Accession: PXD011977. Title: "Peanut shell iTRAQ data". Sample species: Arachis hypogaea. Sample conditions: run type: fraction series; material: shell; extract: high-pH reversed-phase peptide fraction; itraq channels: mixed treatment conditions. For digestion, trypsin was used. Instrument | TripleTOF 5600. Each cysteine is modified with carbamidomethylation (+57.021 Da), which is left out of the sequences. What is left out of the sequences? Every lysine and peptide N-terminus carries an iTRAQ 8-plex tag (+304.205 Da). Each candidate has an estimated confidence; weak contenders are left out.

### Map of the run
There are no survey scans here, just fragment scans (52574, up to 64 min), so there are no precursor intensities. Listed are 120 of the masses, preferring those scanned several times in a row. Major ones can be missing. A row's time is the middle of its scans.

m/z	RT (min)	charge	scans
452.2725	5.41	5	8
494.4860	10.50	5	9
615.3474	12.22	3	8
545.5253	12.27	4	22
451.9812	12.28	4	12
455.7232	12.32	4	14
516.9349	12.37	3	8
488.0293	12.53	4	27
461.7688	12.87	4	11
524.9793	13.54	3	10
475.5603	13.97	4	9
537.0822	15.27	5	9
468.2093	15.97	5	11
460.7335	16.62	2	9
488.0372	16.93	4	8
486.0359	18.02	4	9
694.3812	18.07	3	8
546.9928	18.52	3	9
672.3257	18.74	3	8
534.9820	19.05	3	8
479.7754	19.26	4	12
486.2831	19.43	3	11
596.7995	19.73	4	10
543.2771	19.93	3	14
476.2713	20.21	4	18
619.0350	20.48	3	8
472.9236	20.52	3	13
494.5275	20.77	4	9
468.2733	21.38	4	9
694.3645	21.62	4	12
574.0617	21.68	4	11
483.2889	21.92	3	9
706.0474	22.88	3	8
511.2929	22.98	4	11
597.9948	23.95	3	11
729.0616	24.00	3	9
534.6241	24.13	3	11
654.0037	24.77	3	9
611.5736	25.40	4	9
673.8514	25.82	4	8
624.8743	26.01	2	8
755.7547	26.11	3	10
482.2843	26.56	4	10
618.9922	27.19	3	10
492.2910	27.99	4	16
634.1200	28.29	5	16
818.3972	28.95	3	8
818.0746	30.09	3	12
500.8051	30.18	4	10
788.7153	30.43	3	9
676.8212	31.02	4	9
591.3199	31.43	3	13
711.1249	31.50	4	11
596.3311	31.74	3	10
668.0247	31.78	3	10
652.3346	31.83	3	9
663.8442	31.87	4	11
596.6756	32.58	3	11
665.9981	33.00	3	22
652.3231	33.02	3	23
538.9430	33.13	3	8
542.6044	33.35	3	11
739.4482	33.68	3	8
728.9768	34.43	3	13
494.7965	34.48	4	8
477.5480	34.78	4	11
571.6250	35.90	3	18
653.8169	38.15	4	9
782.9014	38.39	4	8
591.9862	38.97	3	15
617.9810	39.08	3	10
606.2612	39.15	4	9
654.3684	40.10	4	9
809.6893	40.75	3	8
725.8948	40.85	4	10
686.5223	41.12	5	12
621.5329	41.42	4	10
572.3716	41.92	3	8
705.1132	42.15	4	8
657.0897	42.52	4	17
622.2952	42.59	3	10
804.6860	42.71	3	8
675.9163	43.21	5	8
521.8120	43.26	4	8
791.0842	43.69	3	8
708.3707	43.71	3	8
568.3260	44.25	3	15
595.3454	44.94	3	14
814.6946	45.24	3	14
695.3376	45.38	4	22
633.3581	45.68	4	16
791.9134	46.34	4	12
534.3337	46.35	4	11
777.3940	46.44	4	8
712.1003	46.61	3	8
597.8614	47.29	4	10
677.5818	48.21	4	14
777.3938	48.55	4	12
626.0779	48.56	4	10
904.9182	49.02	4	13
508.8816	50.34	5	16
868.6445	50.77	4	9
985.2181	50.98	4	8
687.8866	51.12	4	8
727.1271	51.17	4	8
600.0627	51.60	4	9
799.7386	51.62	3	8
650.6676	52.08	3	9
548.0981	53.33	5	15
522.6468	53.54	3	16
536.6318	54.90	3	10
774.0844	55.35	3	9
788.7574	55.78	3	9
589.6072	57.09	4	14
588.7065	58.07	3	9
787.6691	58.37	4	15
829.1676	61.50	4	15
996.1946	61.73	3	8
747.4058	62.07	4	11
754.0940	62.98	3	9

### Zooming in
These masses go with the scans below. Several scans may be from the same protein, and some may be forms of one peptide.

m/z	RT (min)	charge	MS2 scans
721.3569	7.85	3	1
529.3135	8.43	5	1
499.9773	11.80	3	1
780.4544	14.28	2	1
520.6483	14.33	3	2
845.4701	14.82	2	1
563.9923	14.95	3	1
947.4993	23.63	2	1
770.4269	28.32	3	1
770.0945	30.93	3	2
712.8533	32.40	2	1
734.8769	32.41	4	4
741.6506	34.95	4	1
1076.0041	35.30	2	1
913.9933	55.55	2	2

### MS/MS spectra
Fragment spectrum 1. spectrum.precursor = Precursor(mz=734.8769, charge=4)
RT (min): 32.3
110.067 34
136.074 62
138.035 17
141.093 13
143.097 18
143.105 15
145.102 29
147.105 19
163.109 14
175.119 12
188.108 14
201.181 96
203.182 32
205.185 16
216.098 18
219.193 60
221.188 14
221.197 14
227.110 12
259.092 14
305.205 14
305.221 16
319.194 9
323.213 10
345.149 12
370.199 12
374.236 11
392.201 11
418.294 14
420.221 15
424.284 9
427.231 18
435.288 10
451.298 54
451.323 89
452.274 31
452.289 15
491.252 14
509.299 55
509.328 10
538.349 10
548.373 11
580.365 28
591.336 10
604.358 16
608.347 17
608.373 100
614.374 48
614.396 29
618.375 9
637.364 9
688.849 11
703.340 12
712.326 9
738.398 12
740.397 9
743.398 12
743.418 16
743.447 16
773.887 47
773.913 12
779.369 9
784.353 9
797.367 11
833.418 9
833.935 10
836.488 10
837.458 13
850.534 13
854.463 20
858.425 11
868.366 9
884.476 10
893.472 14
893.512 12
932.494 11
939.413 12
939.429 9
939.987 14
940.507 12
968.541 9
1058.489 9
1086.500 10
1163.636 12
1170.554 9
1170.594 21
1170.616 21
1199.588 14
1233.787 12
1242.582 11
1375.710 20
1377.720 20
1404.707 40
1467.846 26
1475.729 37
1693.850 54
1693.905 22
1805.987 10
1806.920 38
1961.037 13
Fragment ions: 136.07 imm(Y), 424.28 a_1, 427.23 y_4-H2O 2+, 451.32 y_1, 452.27 b_1, 509.30 b_2, 580.37 a_3, 608.37 b_3, 614.37 y_2, 743.42 y_3, 773.89 b_13 2+, 854.46 y_4-NH3, 893.47 b_6, 932.49 y_15-NH3 2+, 940.51 y_5-H2O, 1170.59 b_9, 1404.71 b_11, 1475.73 b_12, 1693.85 b_14, 1806.92 b_15, 1961.04 b_17-H2O
Likeliest peptide: FGVPMGYGGPHAAFLATSQEYK, 0.99
Source protein: Glycine cleavage system P protein (Ahy_B06g085827, A0A444YVR3)

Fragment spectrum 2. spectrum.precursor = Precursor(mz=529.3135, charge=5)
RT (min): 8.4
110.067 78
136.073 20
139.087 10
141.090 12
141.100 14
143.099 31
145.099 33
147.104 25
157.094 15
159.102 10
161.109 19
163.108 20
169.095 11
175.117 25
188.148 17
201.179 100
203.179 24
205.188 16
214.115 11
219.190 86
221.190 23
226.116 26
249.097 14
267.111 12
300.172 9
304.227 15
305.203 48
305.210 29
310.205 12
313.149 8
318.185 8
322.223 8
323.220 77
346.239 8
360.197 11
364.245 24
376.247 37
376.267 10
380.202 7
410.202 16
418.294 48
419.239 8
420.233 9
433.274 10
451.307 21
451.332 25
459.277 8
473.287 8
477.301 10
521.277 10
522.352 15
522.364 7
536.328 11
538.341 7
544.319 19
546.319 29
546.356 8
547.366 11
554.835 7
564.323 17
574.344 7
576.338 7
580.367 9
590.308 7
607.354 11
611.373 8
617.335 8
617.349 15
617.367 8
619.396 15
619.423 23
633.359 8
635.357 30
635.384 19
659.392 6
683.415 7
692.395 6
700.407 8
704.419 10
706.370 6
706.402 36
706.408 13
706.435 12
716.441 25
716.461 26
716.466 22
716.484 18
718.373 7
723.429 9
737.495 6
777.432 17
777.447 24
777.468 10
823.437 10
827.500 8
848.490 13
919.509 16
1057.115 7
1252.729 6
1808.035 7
Fragment ions: none
Likeliest peptide: unassigned

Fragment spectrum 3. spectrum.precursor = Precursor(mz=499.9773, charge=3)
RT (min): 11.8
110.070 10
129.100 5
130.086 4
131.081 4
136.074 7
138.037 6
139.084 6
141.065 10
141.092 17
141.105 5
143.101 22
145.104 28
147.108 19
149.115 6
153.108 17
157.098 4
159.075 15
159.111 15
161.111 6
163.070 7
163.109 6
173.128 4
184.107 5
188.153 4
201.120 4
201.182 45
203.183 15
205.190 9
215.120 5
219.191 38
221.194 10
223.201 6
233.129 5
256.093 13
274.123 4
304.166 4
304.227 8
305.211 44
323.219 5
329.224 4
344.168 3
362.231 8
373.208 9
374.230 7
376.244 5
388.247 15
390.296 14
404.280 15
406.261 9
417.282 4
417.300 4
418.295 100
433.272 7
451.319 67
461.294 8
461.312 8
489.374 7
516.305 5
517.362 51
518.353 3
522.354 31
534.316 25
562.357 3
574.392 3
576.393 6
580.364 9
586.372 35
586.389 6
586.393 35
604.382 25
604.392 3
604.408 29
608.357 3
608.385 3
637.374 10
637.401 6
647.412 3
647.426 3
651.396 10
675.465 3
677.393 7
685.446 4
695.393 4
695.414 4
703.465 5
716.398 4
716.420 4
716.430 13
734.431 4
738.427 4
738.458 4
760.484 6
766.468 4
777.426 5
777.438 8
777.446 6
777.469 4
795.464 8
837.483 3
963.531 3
Fragment ions: 305.21 intact tag, 390.30 a_1, 418.30 b_1, 451.32 y_1, 489.37 a_2, 517.36 b_2, 522.35 y_2, 576.39 a_3, 586.39 b_3-H2O, 604.39 b_3, 637.37 y_3, 675.47 a_4, 685.45 b_4-H2O, 703.47 b_4, 738.43 y_4, 760.48 b_5, 777.44 y_5-H2O, 795.46 y_5, 963.53 y_7-H2O
Likeliest peptide: IVSVGTDAK, 0.99
Source protein: Glycine cleavage system P protein (Ahy_B06g085827, A0A444YVR3)

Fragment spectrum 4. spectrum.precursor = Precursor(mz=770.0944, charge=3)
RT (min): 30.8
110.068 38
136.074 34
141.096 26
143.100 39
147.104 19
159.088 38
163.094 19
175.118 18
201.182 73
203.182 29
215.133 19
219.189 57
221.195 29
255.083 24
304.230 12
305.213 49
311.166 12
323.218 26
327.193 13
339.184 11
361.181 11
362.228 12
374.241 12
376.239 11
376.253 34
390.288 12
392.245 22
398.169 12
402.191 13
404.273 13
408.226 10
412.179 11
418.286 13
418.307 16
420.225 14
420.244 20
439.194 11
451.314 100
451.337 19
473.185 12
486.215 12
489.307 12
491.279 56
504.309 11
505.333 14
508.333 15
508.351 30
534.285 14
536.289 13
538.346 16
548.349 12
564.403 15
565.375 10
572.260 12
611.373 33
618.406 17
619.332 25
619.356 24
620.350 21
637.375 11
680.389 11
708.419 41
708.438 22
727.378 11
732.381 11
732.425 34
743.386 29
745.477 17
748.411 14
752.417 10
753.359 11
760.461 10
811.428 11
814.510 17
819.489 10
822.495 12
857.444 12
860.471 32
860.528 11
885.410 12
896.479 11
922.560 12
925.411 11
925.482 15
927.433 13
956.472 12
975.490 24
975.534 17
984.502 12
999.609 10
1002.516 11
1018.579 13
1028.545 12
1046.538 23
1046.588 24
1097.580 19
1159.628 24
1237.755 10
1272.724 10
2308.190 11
Fragment ions: 305.21 intact tag, 376.25 b_1, 451.31 y_1, 491.28 b_2, 508.33 y_2, 619.33 b_3, 620.35 y_3-NH3, 637.38 y_3, 708.42 y_4, 732.43 b_4, 860.47 b_5, 922.56 y_6, 975.49 b_6, 1018.58 y_7-H2O, 1028.55 b_7-H2O, 1046.54 b_7, 1159.63 b_8, 1272.72 b_9
Likeliest peptide: ADQIQN[Deamidated]AILNTIAEGK, 0.98
Source protein: Isopropylmalate dehydrogenase-like domain-containing protein (Ahy_A07g036075, A0A445CF62)

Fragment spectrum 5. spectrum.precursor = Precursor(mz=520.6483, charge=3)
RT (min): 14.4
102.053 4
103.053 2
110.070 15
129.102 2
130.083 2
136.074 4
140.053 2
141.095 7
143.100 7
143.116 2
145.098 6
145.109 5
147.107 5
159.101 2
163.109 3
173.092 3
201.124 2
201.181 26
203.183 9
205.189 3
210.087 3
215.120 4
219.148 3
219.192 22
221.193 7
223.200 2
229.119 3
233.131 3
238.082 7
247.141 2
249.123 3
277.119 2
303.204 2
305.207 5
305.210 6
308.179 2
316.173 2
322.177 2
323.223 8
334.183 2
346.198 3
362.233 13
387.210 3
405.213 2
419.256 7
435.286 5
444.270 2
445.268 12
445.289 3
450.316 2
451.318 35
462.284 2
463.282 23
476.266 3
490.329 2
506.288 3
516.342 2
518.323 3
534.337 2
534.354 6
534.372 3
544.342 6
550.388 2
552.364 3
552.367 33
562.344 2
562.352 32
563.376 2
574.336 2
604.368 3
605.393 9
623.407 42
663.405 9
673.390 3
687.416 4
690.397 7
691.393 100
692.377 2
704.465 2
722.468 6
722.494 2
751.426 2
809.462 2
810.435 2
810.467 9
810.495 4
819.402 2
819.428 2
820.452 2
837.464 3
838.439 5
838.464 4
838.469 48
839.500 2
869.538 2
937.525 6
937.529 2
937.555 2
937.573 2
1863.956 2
Fragment ions: 145.10 AT-CO internal, 173.09 AT internal, 201.12 TV internal, 229.12 VE internal, 249.12 EF-CO internal, 277.12 EF internal, 303.20 y_3-H2O 2+, 362.23 b_1, 435.29 a_2, 445.27 b_2-H2O, 451.32 y_1, 463.28 b_2, 534.35 a_3, 544.34 b_3-H2O, 552.37 y_2, 562.35 b_3, 605.39 y_3-H2O, 623.41 y_3, 673.39 b_4-H2O, 691.39 b_4, 704.47 y_4-H2O, 722.47 y_4, 810.47 a_5, 820.45 b_5-H2O, 838.46 b_5, 869.54 y_5, 937.53 b_6
Likeliest peptide: GTVEFVATK, 0.99
Source protein: Protein transport protein Sec24-like (Ahy_B09g099750, A0A444XVN1)

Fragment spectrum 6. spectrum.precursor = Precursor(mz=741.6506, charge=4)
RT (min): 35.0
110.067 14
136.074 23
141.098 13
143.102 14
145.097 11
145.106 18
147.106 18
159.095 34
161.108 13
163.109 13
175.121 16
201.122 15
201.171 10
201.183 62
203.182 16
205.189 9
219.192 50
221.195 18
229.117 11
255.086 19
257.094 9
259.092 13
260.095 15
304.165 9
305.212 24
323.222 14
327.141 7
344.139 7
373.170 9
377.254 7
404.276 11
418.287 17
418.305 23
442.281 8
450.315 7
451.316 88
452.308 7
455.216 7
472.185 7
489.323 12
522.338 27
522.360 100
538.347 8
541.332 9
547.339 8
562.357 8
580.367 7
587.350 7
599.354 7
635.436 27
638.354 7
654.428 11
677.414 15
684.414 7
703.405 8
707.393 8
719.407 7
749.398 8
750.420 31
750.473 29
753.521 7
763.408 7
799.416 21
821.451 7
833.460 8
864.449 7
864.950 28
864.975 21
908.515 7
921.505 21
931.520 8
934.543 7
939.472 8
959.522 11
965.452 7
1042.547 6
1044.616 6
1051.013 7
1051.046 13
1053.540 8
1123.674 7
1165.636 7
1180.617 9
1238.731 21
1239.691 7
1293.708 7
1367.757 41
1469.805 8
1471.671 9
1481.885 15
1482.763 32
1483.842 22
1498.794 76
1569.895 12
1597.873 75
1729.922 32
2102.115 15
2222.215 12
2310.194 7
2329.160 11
Fragment ions: 305.21 intact tag, 373.17 ISGD internal, 451.32 y_1, 522.36 y_2, 562.36 b_5 2+, 635.44 y_3, 750.47 y_4, 864.95 b_10 2+, 921.51 b_11 2+, 1042.55 b_14-NH3 2+, 1051.05 b_14 2+, 1123.67 b_5, 1238.73 b_6, 1367.76 b_7, 1498.79 b_8, 1597.87 b_9, 2329.16 b_16
Likeliest peptide: IASKDDEMVMISGDLDIAK, 0.99
Source protein: K Homology domain-containing protein (Ahy_B04g073237, A0A444ZQ39)

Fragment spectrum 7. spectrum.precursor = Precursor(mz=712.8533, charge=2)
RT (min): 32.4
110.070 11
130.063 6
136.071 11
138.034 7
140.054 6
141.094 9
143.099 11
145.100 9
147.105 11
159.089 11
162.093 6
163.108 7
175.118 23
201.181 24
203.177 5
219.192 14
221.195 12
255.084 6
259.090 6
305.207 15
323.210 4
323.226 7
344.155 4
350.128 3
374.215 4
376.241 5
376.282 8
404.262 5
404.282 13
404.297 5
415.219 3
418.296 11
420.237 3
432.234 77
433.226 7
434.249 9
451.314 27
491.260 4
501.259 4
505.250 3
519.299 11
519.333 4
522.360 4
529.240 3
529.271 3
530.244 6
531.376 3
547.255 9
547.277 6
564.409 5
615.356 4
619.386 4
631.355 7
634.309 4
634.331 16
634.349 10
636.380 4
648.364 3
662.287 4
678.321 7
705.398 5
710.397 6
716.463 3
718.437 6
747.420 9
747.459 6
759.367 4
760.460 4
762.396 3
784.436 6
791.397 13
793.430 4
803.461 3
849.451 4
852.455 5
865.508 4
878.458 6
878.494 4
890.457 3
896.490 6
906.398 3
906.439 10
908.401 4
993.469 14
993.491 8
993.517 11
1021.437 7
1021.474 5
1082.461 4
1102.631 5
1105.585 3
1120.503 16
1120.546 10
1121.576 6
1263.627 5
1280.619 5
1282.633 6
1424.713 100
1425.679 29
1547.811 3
Fragment ions: 159.09 imm(W), 175.12 y_1, 376.28 a_1, 404.28 b_1, 432.23 y_3, 519.30 b_2, 530.24 y_4-NH3, 547.26 y_4, 634.33 b_3, 747.42 b_4, 791.40 y_6, 878.46 b_5, 906.40 y_7, 993.49 b_6, 1021.44 y_8, 1424.71 prec
Likeliest peptide: VDDLMN[Deamidated]WAR, 0.99
Source protein: NADH:ubiquinone oxidoreductase-like 20kDa subunit domain-containing protein (Ahy_B06g085847, A0A444YVR7)

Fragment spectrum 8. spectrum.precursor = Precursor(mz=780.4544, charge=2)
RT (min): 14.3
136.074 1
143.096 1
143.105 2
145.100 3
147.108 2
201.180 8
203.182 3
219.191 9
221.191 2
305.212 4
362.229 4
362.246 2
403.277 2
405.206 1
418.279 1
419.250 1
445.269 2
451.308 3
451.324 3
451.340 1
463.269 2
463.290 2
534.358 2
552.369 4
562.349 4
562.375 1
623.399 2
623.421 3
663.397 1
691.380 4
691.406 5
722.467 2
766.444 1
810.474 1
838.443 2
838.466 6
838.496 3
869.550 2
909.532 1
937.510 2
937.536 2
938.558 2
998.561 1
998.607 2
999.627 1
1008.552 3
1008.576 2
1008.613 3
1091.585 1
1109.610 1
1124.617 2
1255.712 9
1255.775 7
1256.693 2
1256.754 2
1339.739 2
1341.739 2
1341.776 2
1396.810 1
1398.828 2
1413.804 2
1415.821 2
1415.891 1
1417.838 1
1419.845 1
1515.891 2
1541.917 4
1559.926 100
The same neutral mass as scan 5, in a different charge state and at about the same time. Recurring here: scan 5's b_4, b_5, b_6, y_1, y_2, y_3, y_4 and y_5.
Fragment ions: 305.21 intact tag, 362.23 b_1, 445.27 b_2-H2O, 451.32 y_1, 463.29 b_2, 534.36 a_3, 552.37 y_2, 562.35 b_3, 623.40 y_3, 691.41 b_4, 722.47 y_4, 810.47 a_5, 838.47 b_5, 869.55 y_5, 937.54 b_6, 998.61 y_6, 1008.58 b_7, 1091.59 b_8-H2O, 1109.61 b_8, 1559.93 prec
Likeliest peptide: GTVEFVATK, 0.99
Source protein: Protein transport protein Sec24-like (Ahy_B09g099750, A0A444XVN1)

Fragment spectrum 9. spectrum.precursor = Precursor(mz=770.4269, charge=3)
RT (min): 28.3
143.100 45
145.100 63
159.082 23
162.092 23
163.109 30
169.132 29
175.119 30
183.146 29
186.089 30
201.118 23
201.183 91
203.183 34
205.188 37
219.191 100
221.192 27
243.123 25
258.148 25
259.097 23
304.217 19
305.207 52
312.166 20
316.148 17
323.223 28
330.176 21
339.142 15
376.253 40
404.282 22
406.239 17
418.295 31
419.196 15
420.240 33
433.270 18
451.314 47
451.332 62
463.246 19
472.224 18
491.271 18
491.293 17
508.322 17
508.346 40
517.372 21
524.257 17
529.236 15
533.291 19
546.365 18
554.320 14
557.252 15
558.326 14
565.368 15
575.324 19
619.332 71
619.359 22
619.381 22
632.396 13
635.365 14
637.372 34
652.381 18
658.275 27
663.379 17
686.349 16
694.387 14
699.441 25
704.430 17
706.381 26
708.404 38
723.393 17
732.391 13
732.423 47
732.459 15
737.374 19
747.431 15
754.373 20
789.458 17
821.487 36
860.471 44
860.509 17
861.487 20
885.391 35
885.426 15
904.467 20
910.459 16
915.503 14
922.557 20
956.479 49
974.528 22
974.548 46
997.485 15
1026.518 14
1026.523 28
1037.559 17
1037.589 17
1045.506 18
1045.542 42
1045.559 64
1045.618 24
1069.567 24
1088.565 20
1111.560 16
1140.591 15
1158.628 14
Fragment ions: 376.25 b_1, 451.31 y_1, 491.27 b_2, 508.35 y_2, 619.33 b_3, 619.38 y_3-H2O, 637.37 y_3, 732.42 b_4, 821.49 y_5, 860.47 b_5, 922.56 y_6, 974.53 b_6, 1037.59 y_7, 1045.56 b_7, 1158.63 b_8
Likeliest peptide: ADQIQNAILN[Deamidated]TIAEGK at M+1, 0.90
Source protein: Isopropylmalate dehydrogenase-like domain-containing protein (Ahy_A07g036075, A0A445CF62)

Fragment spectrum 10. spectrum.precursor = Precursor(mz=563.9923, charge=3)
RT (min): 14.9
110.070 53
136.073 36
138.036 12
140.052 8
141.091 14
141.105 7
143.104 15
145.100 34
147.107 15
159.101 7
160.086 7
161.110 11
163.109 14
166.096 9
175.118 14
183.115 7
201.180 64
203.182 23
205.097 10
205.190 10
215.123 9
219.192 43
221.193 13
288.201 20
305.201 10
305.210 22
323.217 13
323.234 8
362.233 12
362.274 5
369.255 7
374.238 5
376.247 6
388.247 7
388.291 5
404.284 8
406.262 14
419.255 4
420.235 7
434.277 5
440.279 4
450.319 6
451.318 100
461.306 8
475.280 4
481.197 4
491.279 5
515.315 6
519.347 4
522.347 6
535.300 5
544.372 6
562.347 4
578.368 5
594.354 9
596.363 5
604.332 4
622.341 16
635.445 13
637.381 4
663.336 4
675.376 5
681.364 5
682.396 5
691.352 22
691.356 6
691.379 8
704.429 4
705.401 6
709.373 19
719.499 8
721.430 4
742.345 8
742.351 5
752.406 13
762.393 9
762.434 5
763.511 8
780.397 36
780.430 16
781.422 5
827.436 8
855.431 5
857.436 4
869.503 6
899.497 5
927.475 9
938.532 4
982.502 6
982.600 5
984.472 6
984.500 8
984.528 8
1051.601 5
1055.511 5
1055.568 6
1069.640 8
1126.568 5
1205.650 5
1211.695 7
Fragment ions: 406.26 b_1, 451.32 y_1, 475.28 b_2-H2O, 604.33 b_3-H2O, 622.34 b_3, 635.45 y_3, 691.36 b_4-H2O, 709.37 b_4, 762.39 b_5-H2O, 763.51 y_5, 780.40 b_5, 927.48 b_6, 984.50 b_7, 1051.60 y_8-NH3, 1055.51 b_8, 1126.57 b_9
Likeliest peptide: TSESAFGAAIK, 0.99
Source protein: Protein transport protein Sec24-like (Ahy_B09g099750, A0A444XVN1)

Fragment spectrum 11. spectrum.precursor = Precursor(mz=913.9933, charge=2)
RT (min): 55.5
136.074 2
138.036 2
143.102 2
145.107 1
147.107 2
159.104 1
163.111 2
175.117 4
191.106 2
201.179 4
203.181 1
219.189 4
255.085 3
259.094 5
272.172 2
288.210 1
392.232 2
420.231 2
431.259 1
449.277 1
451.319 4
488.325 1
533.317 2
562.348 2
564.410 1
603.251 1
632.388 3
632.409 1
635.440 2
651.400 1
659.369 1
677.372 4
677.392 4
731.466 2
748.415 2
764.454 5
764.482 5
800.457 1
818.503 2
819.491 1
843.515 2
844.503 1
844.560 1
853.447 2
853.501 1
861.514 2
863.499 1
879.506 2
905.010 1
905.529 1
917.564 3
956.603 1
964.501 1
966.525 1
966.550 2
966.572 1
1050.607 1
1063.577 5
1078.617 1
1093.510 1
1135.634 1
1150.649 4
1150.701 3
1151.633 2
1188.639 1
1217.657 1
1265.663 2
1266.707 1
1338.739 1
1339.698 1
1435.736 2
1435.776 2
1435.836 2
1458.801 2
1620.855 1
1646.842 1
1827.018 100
Fragment ions: 136.07 imm(Y), 175.12 y_1, 431.26 b_2-H2O, 488.33 y_4, 562.35 b_3, 659.37 b_4-H2O, 677.37 b_4, 748.42 b_5, 764.45 y_6, 861.51 b_6, 879.51 y_7, 905.01 prec-H2O 2+, 966.53 y_8, 1063.58 b_8, 1150.65 y_10, 1265.66 y_11, 1339.70 b_10, 1435.78 y_13, 1827.02 prec
Likeliest peptide: SGLDAISDIYSILR, 0.99
Source protein: DNA replication licensing factor MCM7 (Ahy_A06g027112, A0A445CMT0)

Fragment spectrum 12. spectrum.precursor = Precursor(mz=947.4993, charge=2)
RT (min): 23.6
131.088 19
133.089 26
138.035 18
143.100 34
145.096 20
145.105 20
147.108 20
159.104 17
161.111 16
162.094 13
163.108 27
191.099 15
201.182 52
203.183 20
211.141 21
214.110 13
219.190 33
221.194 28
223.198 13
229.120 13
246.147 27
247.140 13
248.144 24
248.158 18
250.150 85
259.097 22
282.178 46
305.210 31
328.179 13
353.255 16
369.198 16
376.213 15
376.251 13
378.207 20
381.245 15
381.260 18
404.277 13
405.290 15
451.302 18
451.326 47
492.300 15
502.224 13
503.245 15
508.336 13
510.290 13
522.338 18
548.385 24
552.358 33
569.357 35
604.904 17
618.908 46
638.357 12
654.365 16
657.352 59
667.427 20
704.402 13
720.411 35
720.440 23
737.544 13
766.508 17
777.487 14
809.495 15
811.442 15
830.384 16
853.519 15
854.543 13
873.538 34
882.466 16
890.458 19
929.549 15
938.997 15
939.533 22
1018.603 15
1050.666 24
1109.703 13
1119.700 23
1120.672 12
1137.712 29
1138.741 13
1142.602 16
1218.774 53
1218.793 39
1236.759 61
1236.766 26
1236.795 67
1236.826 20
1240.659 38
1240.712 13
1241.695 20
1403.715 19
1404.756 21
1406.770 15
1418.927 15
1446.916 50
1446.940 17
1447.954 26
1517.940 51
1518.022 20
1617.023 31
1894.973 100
Fragment ions: none
Likeliest peptide: unassigned

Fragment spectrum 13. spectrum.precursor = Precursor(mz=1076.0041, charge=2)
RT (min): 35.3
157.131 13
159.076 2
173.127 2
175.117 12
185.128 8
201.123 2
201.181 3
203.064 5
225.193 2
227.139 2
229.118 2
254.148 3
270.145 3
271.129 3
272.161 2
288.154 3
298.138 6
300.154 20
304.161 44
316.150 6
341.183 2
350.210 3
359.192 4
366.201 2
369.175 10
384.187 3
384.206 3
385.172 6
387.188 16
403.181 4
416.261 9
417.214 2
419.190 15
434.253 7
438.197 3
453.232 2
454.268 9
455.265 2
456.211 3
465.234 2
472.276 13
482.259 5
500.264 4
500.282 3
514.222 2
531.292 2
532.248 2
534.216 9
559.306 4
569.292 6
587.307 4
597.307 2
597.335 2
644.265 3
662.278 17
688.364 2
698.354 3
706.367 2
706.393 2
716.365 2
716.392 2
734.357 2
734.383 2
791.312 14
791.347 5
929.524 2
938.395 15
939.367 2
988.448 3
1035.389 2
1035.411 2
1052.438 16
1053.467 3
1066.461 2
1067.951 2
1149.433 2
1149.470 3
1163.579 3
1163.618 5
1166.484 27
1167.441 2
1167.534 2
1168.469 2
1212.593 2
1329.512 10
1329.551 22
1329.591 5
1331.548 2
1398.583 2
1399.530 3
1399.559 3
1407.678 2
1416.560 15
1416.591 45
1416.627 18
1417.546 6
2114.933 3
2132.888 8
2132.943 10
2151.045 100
Fragment ions: 175.12 y_1, 416.26 y_4, 434.25 b_1, 531.29 y_5, 716.39 a_3, 988.45 b_5, 1163.62 y_11, 1407.68 y_13, 2151.05 prec
Likeliest peptide: EYFEDSFSPTIDAAVR, 0.90
Source protein: K Homology domain-containing protein (Ahy_B04g073237, A0A444ZQ39)

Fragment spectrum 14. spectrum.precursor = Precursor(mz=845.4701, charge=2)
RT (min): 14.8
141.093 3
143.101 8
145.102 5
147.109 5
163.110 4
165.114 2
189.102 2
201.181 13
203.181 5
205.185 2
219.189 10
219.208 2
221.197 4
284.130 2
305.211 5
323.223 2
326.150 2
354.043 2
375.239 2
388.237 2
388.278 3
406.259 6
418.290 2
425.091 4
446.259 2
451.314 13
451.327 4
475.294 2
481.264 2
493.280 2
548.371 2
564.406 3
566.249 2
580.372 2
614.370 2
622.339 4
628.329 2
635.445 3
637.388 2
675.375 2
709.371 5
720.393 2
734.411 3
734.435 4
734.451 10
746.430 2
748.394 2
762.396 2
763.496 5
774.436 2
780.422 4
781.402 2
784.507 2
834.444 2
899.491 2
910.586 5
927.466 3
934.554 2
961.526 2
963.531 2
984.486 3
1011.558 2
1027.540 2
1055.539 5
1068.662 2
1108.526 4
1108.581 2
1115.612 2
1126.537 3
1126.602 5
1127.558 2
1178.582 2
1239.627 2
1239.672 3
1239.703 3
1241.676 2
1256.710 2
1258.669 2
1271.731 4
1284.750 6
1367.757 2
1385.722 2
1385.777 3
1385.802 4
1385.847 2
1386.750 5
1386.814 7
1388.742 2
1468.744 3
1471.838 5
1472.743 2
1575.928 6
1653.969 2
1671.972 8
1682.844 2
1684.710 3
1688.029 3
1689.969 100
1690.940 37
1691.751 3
Same neutral mass as scan 10, at another charge and at about the same time. The peaks in common include that scan's b_1, b_3, b_4, b_6, b_7, y_1, y_3 and y_5.
Fragment ions: 406.26 b_1, 451.31 y_1, 475.29 b_2-H2O, 564.41 y_2, 622.34 b_3, 635.45 y_3, 709.37 b_4, 762.40 b_5-H2O, 763.50 y_5, 780.42 b_5, 910.59 y_6, 927.47 b_6, 984.49 b_7, 1027.54 a_8, 1055.54 b_8, 1068.66 y_8, 1108.58 b_9-H2O, 1239.67 b_10, 1689.97 prec
Likeliest peptide: TSESAFGAAIK, 0.90
Source protein: Protein transport protein Sec24-like (Ahy_B09g099750, A0A444XVN1)

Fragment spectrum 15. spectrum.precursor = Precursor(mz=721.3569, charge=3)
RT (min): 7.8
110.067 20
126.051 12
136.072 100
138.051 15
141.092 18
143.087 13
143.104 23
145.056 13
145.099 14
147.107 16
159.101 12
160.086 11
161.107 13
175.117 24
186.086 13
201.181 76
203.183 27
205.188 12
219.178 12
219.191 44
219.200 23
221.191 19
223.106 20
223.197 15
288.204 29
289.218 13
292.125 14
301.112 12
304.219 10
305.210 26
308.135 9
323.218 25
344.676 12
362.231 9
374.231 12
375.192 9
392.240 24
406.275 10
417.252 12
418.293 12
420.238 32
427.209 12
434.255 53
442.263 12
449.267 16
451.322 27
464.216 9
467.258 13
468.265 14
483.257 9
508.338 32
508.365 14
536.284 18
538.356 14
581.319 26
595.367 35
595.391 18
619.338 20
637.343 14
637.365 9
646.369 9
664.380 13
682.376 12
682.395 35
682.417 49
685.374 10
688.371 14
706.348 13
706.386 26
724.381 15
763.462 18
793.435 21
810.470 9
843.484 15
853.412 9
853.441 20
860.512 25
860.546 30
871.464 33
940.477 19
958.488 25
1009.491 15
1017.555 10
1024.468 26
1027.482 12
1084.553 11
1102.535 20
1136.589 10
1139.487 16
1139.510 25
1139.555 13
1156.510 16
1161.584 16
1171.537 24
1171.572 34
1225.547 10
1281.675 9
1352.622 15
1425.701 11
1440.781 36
Fragment ions: 305.21 intact tag, 392.24 b_1, 449.27 b_2, 451.32 y_1, 508.34 y_2, 595.37 y_3, 619.34 b_4-H2O, 637.34 b_4, 682.40 y_4, 724.38 b_5, 793.44 y_5-NH3, 810.47 y_5, 853.44 b_6-H2O, 940.48 b_7-H2O, 958.49 b_7, 1027.48 b_8-H2O, 1102.54 b_9, 1171.54 b_10-H2O, 1352.62 b_11
Likeliest peptide: SGSTSFSSGSYQSSGK, 0.99
Source protein: ENTH domain-containing protein (Ahy_B06g085865, A0A444YVZ3)

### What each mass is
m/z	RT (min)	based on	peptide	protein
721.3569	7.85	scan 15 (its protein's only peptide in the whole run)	SGSTSFSSGSYQSSGK	ENTH domain-containing protein (A0A444YVZ3) (rests on one peptide)
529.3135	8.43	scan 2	unknown	-
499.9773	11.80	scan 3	IVSVGTDAK	Glycine cleavage system P protein (A0A444YVR3)
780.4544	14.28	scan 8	GTVEFVATK	Protein transport protein Sec24-like (A0A444XVN1)
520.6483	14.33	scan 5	GTVEFVATK	Protein transport protein Sec24-like (A0A444XVN1)
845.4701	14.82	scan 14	TSESAFGAAIK	Protein transport protein Sec24-like (A0A444XVN1)
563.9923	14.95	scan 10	TSESAFGAAIK	Protein transport protein Sec24-like (A0A444XVN1)
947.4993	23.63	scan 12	unknown	-
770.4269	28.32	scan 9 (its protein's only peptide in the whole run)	ADQIQNAILN[Deamidated]TIAEGK at M+1	Isopropylmalate dehydrogenase-like domain-containing protein (A0A445CF62) (rests on one peptide)
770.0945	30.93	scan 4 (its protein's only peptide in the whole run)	ADQIQN[Deamidated]AILNTIAEGK	Isopropylmalate dehydrogenase-like domain-containing protein (A0A445CF62) (rests on one peptide)
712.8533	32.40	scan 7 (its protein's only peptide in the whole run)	VDDLMN[Deamidated]WAR	NADH:ubiquinone oxidoreductase-like 20kDa subunit domain-containing protein (A0A444YVR7) (rests on one peptide)
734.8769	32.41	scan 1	FGVPMGYGGPHAAFLATSQEYK	Glycine cleavage system P protein (A0A444YVR3)
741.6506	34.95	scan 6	IASKDDEMVMISGDLDIAK	K Homology domain-containing protein (A0A444ZQ39)
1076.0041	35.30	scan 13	EYFEDSFSPTIDAAVR	K Homology domain-containing protein (A0A444ZQ39)
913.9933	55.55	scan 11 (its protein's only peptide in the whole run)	SGLDAISDIYSILR	DNA replication licensing factor MCM7 (A0A445CMT0) (rests on one peptide)

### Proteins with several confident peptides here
- Scans 1 and 3: 2 peptides of Glycine cleavage system P protein (Ahy_B06g085827, A0A444YVR3). These scans cover residues 343-364 and 687-695 of its 1041 residues.
- Scans 5, 8, 10 and 14: 2 peptides of Protein transport protein Sec24-like (Ahy_B09g099750, A0A444XVN1). These scans cover residues 507-515 and 632-642 of its 1109 residues.
- Scans 6 and 13: 2 peptides of K Homology domain-containing protein (Ahy_B04g073237, A0A444ZQ39). These scans cover residues 353-368 and 430-448 of its 716 residues.